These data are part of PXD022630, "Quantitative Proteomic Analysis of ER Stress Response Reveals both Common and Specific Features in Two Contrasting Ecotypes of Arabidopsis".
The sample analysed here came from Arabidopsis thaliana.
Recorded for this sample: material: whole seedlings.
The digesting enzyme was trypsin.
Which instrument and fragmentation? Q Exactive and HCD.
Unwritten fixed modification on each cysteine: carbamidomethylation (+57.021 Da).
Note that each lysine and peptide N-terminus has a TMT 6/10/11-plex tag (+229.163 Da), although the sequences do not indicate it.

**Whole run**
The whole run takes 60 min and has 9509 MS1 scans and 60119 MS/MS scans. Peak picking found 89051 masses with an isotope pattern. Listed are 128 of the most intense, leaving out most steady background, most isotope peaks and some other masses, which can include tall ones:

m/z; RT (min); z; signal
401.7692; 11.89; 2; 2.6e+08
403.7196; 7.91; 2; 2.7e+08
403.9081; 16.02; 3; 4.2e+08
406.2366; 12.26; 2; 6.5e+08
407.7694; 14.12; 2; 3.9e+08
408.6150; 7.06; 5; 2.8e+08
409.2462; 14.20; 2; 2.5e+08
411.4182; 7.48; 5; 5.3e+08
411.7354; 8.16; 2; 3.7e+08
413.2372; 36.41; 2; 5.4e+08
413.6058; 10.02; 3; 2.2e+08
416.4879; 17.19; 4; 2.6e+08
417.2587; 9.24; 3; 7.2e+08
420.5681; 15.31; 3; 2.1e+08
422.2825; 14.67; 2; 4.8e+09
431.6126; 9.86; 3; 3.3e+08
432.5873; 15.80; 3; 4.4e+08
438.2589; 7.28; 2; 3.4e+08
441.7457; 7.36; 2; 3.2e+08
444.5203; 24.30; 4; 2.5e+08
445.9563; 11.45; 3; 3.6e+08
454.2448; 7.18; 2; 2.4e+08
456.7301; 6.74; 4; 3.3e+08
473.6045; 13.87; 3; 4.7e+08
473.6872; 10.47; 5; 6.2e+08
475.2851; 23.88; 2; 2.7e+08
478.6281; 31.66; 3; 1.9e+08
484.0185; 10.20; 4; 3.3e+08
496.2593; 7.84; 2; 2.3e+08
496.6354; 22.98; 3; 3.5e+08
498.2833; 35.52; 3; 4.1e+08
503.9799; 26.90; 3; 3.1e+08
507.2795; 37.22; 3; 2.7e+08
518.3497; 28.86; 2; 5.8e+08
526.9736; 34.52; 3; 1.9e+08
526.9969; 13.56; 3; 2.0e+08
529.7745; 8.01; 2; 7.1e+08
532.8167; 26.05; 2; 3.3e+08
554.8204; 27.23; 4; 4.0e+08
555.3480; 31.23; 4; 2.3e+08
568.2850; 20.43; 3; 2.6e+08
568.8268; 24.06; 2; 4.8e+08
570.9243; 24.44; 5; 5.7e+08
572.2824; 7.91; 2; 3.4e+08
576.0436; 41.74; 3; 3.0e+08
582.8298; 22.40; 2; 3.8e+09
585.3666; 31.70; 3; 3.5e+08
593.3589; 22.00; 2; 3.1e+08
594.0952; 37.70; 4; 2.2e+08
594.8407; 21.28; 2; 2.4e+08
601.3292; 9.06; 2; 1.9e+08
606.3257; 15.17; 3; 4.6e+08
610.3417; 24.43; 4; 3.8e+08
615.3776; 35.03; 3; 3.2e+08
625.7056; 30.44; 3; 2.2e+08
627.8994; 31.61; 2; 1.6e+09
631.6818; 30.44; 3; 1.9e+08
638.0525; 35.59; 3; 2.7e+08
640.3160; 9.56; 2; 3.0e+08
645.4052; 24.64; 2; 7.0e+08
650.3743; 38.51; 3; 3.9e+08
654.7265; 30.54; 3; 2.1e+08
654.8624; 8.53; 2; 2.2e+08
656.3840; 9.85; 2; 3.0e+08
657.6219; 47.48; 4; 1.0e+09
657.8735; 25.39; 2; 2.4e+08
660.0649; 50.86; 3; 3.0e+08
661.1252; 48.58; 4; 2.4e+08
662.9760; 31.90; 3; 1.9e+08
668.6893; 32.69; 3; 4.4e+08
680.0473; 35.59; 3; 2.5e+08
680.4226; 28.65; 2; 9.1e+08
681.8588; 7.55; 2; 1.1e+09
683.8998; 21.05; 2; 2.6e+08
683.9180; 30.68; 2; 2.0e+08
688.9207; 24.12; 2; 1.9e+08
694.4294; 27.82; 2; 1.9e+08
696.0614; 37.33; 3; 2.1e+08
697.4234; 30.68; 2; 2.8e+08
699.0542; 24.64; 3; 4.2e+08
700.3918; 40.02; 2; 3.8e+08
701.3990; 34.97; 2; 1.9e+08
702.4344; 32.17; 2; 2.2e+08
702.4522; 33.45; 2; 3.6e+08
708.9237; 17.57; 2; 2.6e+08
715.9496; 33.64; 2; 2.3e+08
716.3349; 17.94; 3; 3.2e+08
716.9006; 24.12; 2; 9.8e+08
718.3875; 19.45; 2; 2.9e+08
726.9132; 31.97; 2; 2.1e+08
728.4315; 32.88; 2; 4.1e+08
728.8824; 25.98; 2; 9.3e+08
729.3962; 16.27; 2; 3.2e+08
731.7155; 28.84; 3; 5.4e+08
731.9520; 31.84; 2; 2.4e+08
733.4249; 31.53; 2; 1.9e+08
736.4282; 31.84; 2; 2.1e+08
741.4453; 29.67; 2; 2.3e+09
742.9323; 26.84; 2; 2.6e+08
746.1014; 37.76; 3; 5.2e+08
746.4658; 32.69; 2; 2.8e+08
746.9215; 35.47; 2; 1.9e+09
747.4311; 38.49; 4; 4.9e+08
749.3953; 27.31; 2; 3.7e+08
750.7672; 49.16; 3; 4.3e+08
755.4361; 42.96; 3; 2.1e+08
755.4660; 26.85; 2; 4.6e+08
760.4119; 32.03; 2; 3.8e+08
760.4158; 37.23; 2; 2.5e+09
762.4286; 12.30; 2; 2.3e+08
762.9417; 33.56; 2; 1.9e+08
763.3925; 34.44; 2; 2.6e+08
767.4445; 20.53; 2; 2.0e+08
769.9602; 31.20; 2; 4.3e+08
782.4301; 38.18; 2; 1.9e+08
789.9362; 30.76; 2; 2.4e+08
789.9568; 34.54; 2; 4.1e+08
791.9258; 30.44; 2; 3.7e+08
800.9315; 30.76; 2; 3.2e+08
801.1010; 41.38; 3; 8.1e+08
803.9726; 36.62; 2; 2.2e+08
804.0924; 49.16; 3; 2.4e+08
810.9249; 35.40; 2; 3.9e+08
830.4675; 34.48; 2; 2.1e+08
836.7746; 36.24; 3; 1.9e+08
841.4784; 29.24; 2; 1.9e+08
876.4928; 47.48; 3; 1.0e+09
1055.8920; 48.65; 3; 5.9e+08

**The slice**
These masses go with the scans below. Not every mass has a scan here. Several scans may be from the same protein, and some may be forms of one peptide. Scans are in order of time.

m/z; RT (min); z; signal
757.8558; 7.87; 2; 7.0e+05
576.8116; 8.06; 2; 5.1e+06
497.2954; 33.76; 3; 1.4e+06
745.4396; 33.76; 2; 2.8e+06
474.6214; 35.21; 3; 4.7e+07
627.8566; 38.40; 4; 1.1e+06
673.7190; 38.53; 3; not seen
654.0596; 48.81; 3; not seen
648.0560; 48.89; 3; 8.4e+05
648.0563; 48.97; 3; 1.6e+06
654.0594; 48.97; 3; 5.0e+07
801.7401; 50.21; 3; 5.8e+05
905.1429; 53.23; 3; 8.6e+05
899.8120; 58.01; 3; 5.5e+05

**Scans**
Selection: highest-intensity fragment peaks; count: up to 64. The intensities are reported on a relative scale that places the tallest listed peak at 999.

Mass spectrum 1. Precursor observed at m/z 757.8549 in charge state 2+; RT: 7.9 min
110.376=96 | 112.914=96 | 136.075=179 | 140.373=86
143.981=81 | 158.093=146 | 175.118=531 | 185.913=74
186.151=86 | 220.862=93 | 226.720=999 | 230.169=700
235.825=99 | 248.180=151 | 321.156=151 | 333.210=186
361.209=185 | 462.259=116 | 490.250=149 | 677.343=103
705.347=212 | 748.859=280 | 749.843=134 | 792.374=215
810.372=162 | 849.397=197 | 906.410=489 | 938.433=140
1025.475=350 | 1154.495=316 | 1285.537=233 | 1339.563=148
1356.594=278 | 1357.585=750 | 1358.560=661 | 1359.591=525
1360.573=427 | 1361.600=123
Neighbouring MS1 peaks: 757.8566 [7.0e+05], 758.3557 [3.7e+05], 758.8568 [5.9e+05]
Ion assignments: 175.118 y1 | 810.372 y8 | 938.433 y9 | 1025.475 y10 | 1154.495 y11 | 361.209 b1 | 490.250 b2 | 705.347 b4 | 792.374 b5 | 849.397 b6 | 906.410 b7 | 158.093 y1-NH3 | 321.156 y2-NH3 | 333.210 a1 | 462.259 a2 | 677.343 a4 | 748.859 parent-H2O²⁺ | 136.075 immonium Y | 230.169 whole tag
Possible peptides:
1. MESQSGGPSSYR - high

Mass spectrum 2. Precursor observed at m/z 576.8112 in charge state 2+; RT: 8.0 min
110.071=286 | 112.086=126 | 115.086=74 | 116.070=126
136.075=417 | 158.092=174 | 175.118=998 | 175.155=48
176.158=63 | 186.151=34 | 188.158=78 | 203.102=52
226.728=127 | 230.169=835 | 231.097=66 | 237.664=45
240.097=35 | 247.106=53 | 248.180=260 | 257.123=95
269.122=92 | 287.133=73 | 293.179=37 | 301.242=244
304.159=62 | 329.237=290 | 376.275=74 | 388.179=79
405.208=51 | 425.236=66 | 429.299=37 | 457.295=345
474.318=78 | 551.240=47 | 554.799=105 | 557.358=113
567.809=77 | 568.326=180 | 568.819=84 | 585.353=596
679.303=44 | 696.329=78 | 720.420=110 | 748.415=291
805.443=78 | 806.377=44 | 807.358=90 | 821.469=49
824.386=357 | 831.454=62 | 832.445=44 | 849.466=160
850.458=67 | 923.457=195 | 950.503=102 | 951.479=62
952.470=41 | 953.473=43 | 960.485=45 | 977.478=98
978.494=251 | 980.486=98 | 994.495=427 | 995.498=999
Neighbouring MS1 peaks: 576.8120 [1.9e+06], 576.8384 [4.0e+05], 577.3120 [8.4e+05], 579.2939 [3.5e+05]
Ion assignments: 175.118 y1 | 304.159 y2 | 405.208 y3 | 696.329 y5 | 824.386 y6 | 329.237 b1 | 457.295 b2 | 585.353 b3 | 748.415 b4 | 849.466 b5 | 158.092 y1-NH3 | 287.133 y2-NH3 | 388.179 y3-NH3 | 551.240 y4-NH3 | 679.303 y5-NH3 | 806.377 y6-H2O | 807.358 y6-NH3 | 568.326 b3-NH3 | 831.454 b5-H2O | 301.242 a1 | 429.299 a2 | 557.358 a3 | 720.420 a4 | 821.469 a5 | 567.809 parent-H2O²⁺ | 203.102 TE-CO internal | 231.097 TE internal | 257.123 QQ internal | 112.086 immonium R-NH3 | 136.075 immonium Y | 230.169 whole tag | 832.445 b5-H2O M+1 | 850.458 b5 M+1
Possible peptides:
1. VQQYTER - high

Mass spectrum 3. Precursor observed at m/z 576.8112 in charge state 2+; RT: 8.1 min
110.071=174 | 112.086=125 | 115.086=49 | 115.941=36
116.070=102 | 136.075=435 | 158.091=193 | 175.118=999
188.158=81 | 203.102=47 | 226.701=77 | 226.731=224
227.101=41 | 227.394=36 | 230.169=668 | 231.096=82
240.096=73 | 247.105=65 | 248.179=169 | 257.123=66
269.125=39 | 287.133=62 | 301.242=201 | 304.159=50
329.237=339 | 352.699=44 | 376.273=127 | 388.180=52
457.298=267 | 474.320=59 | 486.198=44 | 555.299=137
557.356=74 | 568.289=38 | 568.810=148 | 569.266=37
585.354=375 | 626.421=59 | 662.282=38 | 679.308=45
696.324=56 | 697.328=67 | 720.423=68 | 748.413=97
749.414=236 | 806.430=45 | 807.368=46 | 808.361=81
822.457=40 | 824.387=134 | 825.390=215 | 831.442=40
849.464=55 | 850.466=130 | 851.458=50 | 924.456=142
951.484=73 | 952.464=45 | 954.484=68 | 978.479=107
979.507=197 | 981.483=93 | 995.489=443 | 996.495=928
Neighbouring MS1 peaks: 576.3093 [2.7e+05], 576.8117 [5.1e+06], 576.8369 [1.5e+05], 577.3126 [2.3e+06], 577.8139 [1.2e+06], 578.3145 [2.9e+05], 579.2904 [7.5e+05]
Same precursor as scan 2 and at about the same time. Recurring here: scan 2's b2, b3, b4, b5, y1, y2, y5 and y6.
Ion assignments: 175.118 y1 | 304.159 y2 | 696.324 y5 | 824.387 y6 | 329.237 b1 | 457.298 b2 | 585.354 b3 | 748.413 b4 | 849.464 b5 | 158.091 y1-NH3 | 287.133 y2-NH3 | 388.180 y3-NH3 | 679.308 y5-NH3 | 807.368 y6-NH3 | 831.442 b5-H2O | 301.242 a1 | 557.356 a3 | 720.423 a4 | 112.086 immonium R-NH3 | 136.075 immonium Y | 230.169 whole tag
Possible peptides:
1. VQQYTER - high

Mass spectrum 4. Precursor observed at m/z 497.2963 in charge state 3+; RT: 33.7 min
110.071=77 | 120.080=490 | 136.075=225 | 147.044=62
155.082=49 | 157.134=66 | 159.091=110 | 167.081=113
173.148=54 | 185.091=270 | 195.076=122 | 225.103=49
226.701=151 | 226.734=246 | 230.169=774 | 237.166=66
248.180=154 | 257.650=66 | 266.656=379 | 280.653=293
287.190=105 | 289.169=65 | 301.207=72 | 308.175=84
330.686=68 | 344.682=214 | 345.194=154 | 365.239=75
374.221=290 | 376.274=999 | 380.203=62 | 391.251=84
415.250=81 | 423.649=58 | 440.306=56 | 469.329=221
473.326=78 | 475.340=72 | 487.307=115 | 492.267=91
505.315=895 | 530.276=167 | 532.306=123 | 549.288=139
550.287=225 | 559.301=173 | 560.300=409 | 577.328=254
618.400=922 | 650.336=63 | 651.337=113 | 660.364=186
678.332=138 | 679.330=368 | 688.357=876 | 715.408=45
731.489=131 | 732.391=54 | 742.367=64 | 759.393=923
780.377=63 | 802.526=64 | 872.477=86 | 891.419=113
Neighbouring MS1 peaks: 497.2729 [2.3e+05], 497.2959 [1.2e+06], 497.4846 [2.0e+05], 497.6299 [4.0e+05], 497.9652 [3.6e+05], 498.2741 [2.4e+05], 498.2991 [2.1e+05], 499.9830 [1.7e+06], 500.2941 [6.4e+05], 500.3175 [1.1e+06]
Ion assignments: 376.274 y1 | 505.315 y2 | 618.400 y3 | 731.489 y4 | 802.526 y5 | 287.190 b1 | 374.221 b2 | 560.300 b3 | 688.357 b4 | 759.393 b5 | 872.477 b6 | 487.307 y2-H2O | 742.367 b5-NH3 | 532.306 a3 | 660.364 a4 | 159.091 immonium W | 230.169 whole tag
Possible peptides:
1. GSWQAILEK - high

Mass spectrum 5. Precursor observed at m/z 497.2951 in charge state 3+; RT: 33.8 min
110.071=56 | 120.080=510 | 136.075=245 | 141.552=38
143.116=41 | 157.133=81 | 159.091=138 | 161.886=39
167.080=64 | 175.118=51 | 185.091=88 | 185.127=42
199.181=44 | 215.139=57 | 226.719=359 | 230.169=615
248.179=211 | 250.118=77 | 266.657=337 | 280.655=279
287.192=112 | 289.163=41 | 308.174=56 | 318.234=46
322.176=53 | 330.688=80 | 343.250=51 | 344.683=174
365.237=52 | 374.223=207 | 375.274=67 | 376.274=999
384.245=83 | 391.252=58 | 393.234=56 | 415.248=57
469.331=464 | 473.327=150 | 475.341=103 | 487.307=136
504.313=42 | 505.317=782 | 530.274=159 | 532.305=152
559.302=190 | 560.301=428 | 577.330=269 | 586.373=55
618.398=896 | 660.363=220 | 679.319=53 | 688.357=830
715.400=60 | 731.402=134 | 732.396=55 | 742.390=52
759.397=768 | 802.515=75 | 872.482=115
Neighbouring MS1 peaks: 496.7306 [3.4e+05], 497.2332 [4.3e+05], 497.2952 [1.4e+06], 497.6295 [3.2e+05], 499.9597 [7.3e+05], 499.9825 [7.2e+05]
Same precursor as scan 4 and at about the same time. Recurring here: that scan's b3, b4, b5, b6, y1, y2, y3 and y5.
Ion assignments: 376.274 y1 | 505.317 y2 | 618.398 y3 | 802.515 y5 | 287.192 b1 | 374.223 b2 | 560.301 b3 | 688.357 b4 | 759.397 b5 | 872.482 b6 | 487.307 y2-H2O | 532.305 a3 | 660.363 a4 | 731.402 a5 | 157.133 AI-CO internal | 185.127 AI internal | 159.091 immonium W | 230.169 whole tag | 732.396 a5 M+1
Possible peptides:
1. GSWQAILEK - high

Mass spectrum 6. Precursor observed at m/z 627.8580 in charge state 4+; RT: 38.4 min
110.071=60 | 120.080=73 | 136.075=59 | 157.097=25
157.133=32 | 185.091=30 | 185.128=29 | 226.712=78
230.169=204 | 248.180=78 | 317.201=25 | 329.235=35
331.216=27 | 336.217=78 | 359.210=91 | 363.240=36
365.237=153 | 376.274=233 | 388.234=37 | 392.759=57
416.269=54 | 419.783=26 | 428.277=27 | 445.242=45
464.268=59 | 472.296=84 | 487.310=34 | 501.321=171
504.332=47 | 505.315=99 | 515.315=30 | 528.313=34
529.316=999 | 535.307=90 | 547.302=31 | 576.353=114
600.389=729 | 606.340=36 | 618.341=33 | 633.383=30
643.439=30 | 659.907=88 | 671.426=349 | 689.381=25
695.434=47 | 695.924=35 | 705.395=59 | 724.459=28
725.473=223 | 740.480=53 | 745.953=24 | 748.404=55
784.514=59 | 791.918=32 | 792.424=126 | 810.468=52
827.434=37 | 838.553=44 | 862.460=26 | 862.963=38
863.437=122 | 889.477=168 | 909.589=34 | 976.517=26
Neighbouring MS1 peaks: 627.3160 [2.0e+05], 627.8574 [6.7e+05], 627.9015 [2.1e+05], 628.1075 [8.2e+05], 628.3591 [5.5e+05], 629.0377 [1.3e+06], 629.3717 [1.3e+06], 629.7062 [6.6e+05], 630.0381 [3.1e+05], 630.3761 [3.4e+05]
Ion assignments: 376.274 y1 | 359.210 y7³⁺ | 791.918 y12²⁺ | 827.434 y13²⁺ | 862.963 y14²⁺ | 317.201 b1 | 388.234 b2 | 501.321 b3 | 600.389 b4 | 671.426 b5 | 784.514 b6 | 529.316 y7-H2O²⁺ | 643.439 a5 | 157.133 AL-CO internal | 185.128 AL internal | 110.071 immonium H | 230.169 whole tag
Possible peptides:
1. SALVALAAHASDPTEAERLK - high

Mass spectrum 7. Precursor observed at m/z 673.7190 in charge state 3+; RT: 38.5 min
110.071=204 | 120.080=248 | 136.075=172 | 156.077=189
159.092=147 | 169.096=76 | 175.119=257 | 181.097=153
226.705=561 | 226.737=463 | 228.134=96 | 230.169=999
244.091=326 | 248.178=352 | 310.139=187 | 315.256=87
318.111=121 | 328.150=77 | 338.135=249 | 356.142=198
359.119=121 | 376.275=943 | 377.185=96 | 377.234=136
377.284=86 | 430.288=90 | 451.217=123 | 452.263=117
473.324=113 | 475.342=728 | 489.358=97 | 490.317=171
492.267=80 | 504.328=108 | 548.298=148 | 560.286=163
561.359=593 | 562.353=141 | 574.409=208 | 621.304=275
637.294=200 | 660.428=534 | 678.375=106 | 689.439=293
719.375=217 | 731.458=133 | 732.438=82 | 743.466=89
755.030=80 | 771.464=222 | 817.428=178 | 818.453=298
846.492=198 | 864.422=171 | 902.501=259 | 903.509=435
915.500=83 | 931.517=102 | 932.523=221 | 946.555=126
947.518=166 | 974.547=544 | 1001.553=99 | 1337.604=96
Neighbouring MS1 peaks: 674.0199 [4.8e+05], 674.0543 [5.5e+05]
Ion assignments: no assignments
Possible peptides: not identified

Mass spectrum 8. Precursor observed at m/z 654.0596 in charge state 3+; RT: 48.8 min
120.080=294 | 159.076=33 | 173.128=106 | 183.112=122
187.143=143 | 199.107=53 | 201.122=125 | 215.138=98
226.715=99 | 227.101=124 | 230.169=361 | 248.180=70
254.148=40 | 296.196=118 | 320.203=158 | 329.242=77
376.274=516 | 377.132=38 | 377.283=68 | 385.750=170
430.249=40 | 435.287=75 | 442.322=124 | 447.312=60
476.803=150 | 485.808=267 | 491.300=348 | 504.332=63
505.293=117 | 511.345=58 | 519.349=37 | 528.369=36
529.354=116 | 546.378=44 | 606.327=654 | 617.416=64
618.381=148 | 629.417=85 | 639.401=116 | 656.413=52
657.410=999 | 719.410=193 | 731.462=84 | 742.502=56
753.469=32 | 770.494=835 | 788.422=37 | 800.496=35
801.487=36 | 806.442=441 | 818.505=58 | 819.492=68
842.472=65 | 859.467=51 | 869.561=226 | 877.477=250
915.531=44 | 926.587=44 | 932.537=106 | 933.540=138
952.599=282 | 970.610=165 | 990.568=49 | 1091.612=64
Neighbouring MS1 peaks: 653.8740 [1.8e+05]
Ion assignments: 376.274 y1 | 491.300 y2 | 606.327 y3 | 719.410 y4 | 806.442 y5 | 877.477 y6 | 990.568 y7 | 1091.612 y8 | 442.322 b2 | 529.354 b3 | 657.410 b4 | 770.494 b5 | 869.561 b6 | 970.610 b7 | 859.467 y6-H2O | 511.345 b3-H2O | 639.401 b4-H2O | 753.469 b5-NH3 | 952.599 b7-H2O | 629.417 a4 | 742.502 a5 | 159.076 AS internal | 173.128 IS-CO internal | 183.112 IS-H2O internal | 187.143 TL-CO internal | 201.122 IS internal | 215.138 TL internal | 230.169 whole tag | 377.283 y1 M+1
Possible peptides:
1. VISQLVTLASIDDK - high

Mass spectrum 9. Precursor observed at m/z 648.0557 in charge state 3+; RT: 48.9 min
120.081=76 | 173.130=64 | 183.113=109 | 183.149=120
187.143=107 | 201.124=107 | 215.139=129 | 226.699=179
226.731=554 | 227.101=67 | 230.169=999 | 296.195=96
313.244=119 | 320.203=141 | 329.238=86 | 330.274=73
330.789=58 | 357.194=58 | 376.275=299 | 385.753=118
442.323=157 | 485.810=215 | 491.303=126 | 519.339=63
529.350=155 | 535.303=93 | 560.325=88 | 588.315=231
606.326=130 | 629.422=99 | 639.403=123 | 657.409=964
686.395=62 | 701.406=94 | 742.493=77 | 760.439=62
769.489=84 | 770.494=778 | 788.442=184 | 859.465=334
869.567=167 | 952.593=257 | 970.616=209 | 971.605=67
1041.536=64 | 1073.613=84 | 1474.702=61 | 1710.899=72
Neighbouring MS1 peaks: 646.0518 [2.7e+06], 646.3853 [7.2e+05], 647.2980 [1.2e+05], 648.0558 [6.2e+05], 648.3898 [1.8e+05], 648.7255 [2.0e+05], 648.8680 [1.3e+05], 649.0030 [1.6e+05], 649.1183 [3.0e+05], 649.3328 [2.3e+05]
Relative to scan 8, this peptide measures about 18.01 Da lighter. Shared peaks include scan 8's b2, b3, b4, b5, b6, b7, y1 and y2. Shifted by that mass: that scan's y3 to 588.315, y4 to 701.406, y5 to 788.442, y6 to 859.465, y8 to 1073.613.
Ion assignments: 376.275 y1 | 491.303 y2 | 588.315 y3 | 701.406 y4 | 788.442 y5 | 859.465 y6 | 1073.613 y8 | 329.238 b1 | 442.323 b2 | 529.350 b3 | 657.409 b4 | 770.494 b5 | 869.567 b6 | 970.616 b7 | 639.403 b4-H2O | 952.593 b7-H2O | 629.422 a4 | 742.493 a5 | 173.130 IS-CO internal | 183.113 IS-H2O internal | 187.143 TL-CO internal | 201.124 IS internal | 215.139 TL internal | 230.169 whole tag | 971.605 b7 M+1
Possible peptides:
1. VISQLVTLASID[Dehydrated]DK - low
2. VISQLVTLAS[Dehydrated]IDDK - very low
Same sequence; the site is what is uncertain.

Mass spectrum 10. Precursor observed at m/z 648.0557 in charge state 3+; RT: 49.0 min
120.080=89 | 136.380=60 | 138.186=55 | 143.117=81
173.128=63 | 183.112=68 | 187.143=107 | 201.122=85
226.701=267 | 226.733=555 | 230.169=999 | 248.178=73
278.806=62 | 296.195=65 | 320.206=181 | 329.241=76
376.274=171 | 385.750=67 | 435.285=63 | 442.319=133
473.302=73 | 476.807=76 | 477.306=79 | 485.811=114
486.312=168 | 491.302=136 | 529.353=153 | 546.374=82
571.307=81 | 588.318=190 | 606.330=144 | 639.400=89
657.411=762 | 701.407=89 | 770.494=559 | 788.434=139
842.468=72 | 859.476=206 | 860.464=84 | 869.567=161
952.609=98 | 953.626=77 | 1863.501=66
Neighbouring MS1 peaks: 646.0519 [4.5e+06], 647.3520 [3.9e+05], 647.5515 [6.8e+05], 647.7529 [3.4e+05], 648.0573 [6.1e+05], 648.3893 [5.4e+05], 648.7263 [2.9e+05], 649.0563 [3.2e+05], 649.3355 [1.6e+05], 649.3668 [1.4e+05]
Compared with scan 8, the neutral mass is about 18.01 Da lighter. The peaks in common include that scan's b2, b3, b4, b5, b6, y1 and y2. Moved by the same mass: that scan's y3 to 588.318, y4 to 701.407, y5 to 788.434, y6 to 859.476.
Ion assignments: 376.274 y1 | 491.302 y2 | 588.318 y3 | 701.407 y4 | 788.434 y5 | 859.476 y6 | 329.241 b1 | 442.319 b2 | 529.353 b3 | 657.411 b4 | 770.494 b5 | 869.567 b6 | 639.400 b4-H2O | 952.609 b7-H2O | 173.128 IS-CO internal | 183.112 IS-H2O internal | 201.122 IS internal | 230.169 whole tag | 953.626 b7-H2O M+1
Possible peptides:
1. VISQLVTLASID[Dehydrated]DK - low
2. VISQLVTLAS[Dehydrated]IDDK - very low
Same sequence; the site is what is uncertain.

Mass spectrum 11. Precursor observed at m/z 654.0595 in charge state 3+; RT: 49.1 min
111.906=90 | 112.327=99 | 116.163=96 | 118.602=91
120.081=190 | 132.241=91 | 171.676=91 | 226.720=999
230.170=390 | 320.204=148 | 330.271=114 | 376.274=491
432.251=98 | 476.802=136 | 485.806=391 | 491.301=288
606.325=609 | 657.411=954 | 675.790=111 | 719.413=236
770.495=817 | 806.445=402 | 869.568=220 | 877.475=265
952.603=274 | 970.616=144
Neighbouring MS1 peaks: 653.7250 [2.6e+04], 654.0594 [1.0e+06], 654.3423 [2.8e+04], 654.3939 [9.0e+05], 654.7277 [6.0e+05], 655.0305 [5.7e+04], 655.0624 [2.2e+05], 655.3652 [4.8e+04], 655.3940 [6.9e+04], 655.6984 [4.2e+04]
Same precursor as scan 8 and at about the same time. The peaks in common include that scan's b6, b7, y1, y2, y3, y4, y5 and y6.
Ion assignments: 376.274 y1 | 491.301 y2 | 606.325 y3 | 719.413 y4 | 806.445 y5 | 877.475 y6 | 657.411 b4 | 770.495 b5 | 869.568 b6 | 970.616 b7 | 952.603 b7-H2O | 230.170 whole tag
Possible peptides:
1. VISQLVTLASIDDK - high

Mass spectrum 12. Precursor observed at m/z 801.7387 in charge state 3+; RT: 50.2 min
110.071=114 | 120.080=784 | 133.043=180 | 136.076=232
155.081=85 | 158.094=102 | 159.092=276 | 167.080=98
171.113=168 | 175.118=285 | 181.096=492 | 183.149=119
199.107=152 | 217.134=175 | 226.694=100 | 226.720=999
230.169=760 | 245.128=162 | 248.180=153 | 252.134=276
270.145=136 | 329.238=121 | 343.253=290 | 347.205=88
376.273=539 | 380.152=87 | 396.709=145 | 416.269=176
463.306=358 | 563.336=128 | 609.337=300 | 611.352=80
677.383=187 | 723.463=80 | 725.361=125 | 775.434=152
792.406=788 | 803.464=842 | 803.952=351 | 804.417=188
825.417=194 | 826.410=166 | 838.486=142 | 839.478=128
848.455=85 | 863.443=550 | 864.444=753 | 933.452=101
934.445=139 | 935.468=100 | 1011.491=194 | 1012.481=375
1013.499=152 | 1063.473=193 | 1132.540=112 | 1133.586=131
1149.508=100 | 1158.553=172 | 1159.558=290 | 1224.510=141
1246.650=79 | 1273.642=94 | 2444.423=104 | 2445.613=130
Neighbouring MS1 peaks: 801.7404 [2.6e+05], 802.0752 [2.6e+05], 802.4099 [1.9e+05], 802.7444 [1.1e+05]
Ion assignments: 175.118 y1 | 347.205 y3 | 609.337 y5 | 825.417 y7 | 1011.491 y8 | 1158.553 y9 | 329.238 b1 | 416.269 b2 | 563.336 b3 | 677.383 b4 | 792.406 b5 | 863.443 b6 | 158.094 y1-NH3 | 252.134 APT-H2O internal | 270.145 APT internal | 120.080 immonium F | 136.076 immonium Y | 159.092 immonium W | 230.169 whole tag | 826.410 y7 M+1
Possible peptides:
1. VSFNDAPTAIFWTDYVATR - high
Probably mixed in: ISEEDMECPFVDFLSK [z=3] - 376.273 y1 | 463.306 y2 | 723.463 y4 | 838.486 y5 | 934.445 b6 | 1063.473 b7

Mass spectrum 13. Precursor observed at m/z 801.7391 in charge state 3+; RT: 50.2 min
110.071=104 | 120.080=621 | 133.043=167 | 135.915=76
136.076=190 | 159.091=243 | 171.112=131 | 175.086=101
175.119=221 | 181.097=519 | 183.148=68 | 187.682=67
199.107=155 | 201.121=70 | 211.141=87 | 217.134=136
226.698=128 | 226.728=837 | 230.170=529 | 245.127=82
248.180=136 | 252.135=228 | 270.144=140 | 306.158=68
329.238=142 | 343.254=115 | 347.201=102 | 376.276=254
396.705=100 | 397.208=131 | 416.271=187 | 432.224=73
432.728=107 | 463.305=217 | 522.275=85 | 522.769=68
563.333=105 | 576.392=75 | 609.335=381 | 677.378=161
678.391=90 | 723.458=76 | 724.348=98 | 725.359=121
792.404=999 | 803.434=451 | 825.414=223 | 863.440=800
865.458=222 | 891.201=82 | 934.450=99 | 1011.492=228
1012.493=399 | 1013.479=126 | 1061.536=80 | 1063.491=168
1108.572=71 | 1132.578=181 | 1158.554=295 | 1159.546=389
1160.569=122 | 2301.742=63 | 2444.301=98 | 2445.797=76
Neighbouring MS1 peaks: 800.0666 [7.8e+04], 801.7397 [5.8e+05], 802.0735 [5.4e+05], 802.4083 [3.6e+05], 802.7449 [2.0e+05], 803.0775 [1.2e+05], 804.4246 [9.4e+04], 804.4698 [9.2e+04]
Same precursor as scan 12 and at about the same time. Shared peaks include scan 12's b5, b6, y1, y3, y5, y7, y8 and y9.
Ion assignments: 175.119 y1 | 347.201 y3 | 609.335 y5 | 724.348 y6 | 825.414 y7 | 1011.492 y8 | 1158.554 y9 | 329.238 b1 | 416.271 b2 | 563.333 b3 | 677.378 b4 | 792.404 b5 | 863.440 b6 | 1061.536 b8 | 1132.578 b9 | 171.112 VA internal | 181.097 PT-H2O internal | 199.107 PT internal | 252.135 APT-H2O internal | 270.144 APT internal | 120.080 immonium F | 136.076 immonium Y | 159.091 immonium W | 230.170 whole tag | 678.391 b4 M+1 | 1159.546 y9 M+1
Possible peptides:
1. VSFNDAPTAIFWTDYVATR - high

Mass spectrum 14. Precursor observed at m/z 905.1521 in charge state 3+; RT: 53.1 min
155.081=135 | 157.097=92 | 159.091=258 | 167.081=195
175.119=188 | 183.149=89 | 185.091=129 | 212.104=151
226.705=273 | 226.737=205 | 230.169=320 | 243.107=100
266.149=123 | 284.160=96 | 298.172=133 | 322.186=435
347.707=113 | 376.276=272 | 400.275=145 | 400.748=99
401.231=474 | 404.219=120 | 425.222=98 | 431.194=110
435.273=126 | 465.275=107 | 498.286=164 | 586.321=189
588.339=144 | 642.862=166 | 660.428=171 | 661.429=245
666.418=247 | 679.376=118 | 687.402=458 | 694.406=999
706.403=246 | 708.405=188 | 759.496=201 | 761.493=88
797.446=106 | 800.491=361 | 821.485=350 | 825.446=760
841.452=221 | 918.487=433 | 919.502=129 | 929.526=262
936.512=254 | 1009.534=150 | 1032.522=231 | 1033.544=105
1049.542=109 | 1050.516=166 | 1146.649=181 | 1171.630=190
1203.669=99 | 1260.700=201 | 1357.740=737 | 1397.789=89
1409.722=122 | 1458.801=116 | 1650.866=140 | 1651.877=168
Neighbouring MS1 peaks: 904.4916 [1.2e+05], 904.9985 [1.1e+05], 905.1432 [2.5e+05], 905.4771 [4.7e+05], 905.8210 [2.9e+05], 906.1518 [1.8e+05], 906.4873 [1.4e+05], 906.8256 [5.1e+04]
Ion assignments: 175.119 y1 | 322.186 y2 | 435.273 y3 | 708.405 y6 | 821.485 y7 | 936.512 y8 | 1146.649 y10 | 1203.669 y11 | 1260.700 y12 | 1357.740 y13 | 679.376 y13²⁺ | 1458.801 y14 | 401.231 b2 | 498.286 b3 | 694.406 b5 | 825.446 b6 | 1009.534 b8 | 666.418 a5 | 797.446 a6 | 155.081 PG internal | 157.097 PS-CO internal | 167.081 PS-H2O internal | 185.091 PS internal | 212.104 NP internal | 266.149 PSV-H2O internal | 284.160 PSV internal | 425.222 PPVM internal | 431.194 PSVM[Oxidation] internal | 230.169 whole tag
Possible peptides:
1. GNPPVMPSVM[Oxidation]TPGGPLDLSSVLFR - fairly high

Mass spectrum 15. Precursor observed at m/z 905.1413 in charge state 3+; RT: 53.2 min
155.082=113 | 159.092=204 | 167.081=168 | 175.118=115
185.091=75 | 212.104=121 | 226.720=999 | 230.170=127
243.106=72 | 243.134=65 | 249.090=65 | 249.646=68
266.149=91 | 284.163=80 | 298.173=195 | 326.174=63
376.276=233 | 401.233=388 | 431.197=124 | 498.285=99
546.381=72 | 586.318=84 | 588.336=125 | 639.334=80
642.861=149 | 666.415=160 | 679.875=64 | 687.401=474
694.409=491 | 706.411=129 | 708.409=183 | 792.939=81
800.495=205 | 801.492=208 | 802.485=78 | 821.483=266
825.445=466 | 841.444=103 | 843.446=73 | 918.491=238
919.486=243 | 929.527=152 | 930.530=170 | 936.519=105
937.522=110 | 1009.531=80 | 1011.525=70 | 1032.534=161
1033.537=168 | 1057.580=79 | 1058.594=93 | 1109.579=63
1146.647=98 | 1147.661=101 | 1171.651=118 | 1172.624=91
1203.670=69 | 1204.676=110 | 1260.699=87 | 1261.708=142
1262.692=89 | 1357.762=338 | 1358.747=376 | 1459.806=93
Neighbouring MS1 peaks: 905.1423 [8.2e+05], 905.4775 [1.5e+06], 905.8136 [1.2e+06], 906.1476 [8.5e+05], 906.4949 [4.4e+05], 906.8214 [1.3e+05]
The same precursor as scan 14 and at about the same time. Shared peaks include scan 14's y1, y6, y7, y8, y10, y11, y12 and y13.
Ion assignments: 175.118 y1 | 708.409 y6 | 821.483 y7 | 936.519 y8 | 1146.647 y10 | 1203.670 y11 | 1260.699 y12 | 1357.762 y13 | 401.233 b2 | 498.285 b3 | 694.409 b5 | 825.445 b6 | 1009.531 b8 | 918.491 y8-H2O | 919.486 y8-NH3 | 666.415 a5 | 212.104 PGG internal | 266.149 PSV-H2O internal | 284.163 PSV internal | 326.174 PLD internal | 431.197 PSVM[Oxidation] internal | 230.170 whole tag | 937.522 y8 M+1 | 1147.661 y10 M+1 | 1358.747 y13 M+1
Possible peptides:
1. GNPPVMPSVM[Oxidation]TPGGPLDLSSVLFR - high

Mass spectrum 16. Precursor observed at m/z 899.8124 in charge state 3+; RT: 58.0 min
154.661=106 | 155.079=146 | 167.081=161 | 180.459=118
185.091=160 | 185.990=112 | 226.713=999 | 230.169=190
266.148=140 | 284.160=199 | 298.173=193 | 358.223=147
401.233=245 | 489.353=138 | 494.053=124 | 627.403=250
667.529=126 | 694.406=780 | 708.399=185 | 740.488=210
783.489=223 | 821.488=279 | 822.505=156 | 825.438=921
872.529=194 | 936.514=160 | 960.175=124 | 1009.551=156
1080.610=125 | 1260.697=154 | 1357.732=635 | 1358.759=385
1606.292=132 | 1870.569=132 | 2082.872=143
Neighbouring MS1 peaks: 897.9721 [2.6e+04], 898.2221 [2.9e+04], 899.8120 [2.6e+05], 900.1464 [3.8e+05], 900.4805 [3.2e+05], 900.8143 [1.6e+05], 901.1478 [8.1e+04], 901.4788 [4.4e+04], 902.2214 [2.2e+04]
Relative to scan 15, the neutral mass is about 15.99 Da lighter. The peaks in common include that scan's b2, b5, b6, b8, y6, y7, y8 and y12.
Ion assignments: 708.399 y6 | 821.488 y7 | 936.514 y8 | 1260.697 y12 | 1357.732 y13 | 401.233 b2 | 694.406 b5 | 825.438 b6 | 1009.551 b8 | 155.079 PG internal | 167.081 PS-H2O internal | 185.091 PS internal | 266.148 PSV-H2O internal | 284.160 PSV internal | 230.169 whole tag | 822.505 y7 M+1
Possible peptides:
1. GNPPVMPSVMTPGGPLDLSSVLFR - fairly high

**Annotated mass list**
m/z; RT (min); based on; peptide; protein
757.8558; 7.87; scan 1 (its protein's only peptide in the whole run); MESQSGGPSSYR; GYF domain-containing protein (F4HSW8) (rests on one peptide)
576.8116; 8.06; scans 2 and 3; VQQYTER; CLPP6
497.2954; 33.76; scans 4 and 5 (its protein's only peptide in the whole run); GSWQAILEK; TRAPPC12 (rests on one peptide)
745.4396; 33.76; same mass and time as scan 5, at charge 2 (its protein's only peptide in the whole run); GSWQAILEK; TRAPPC12 (rests on one peptide)
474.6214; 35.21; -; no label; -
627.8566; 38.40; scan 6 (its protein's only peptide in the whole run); SALVALAAHASDPTEAERLK; ATR2 (rests on one peptide)
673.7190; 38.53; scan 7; no label; -
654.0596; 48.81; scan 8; VISQLVTLASIDDK; CLPP6
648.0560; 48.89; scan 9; VISQLVTLASID[Dehydrated]DK (site uncertain); CLPP6
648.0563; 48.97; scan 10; VISQLVTLASID[Dehydrated]DK (site uncertain); CLPP6
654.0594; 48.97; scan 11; VISQLVTLASIDDK; CLPP6
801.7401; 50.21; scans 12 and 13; VSFNDAPTAIFWTDYVATR; MPK8 (or a close relative)
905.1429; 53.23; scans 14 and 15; GNPPVMPSVM[Oxidation]TPGGPLDLSSVLFR; CLPP6
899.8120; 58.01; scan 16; GNPPVMPSVMTPGGPLDLSSVLFR; CLPP6

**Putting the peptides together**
- Scans 2, 3, 8, 9, 10, 11, 14, 15 and 16: 3 peptides of ATP-dependent Clp protease proteolytic subunit 6, chloroplastic (CLPP6, Q9SAA2). These scans cover residues 80-103, 121-134 and 242-248 of its 271 residues.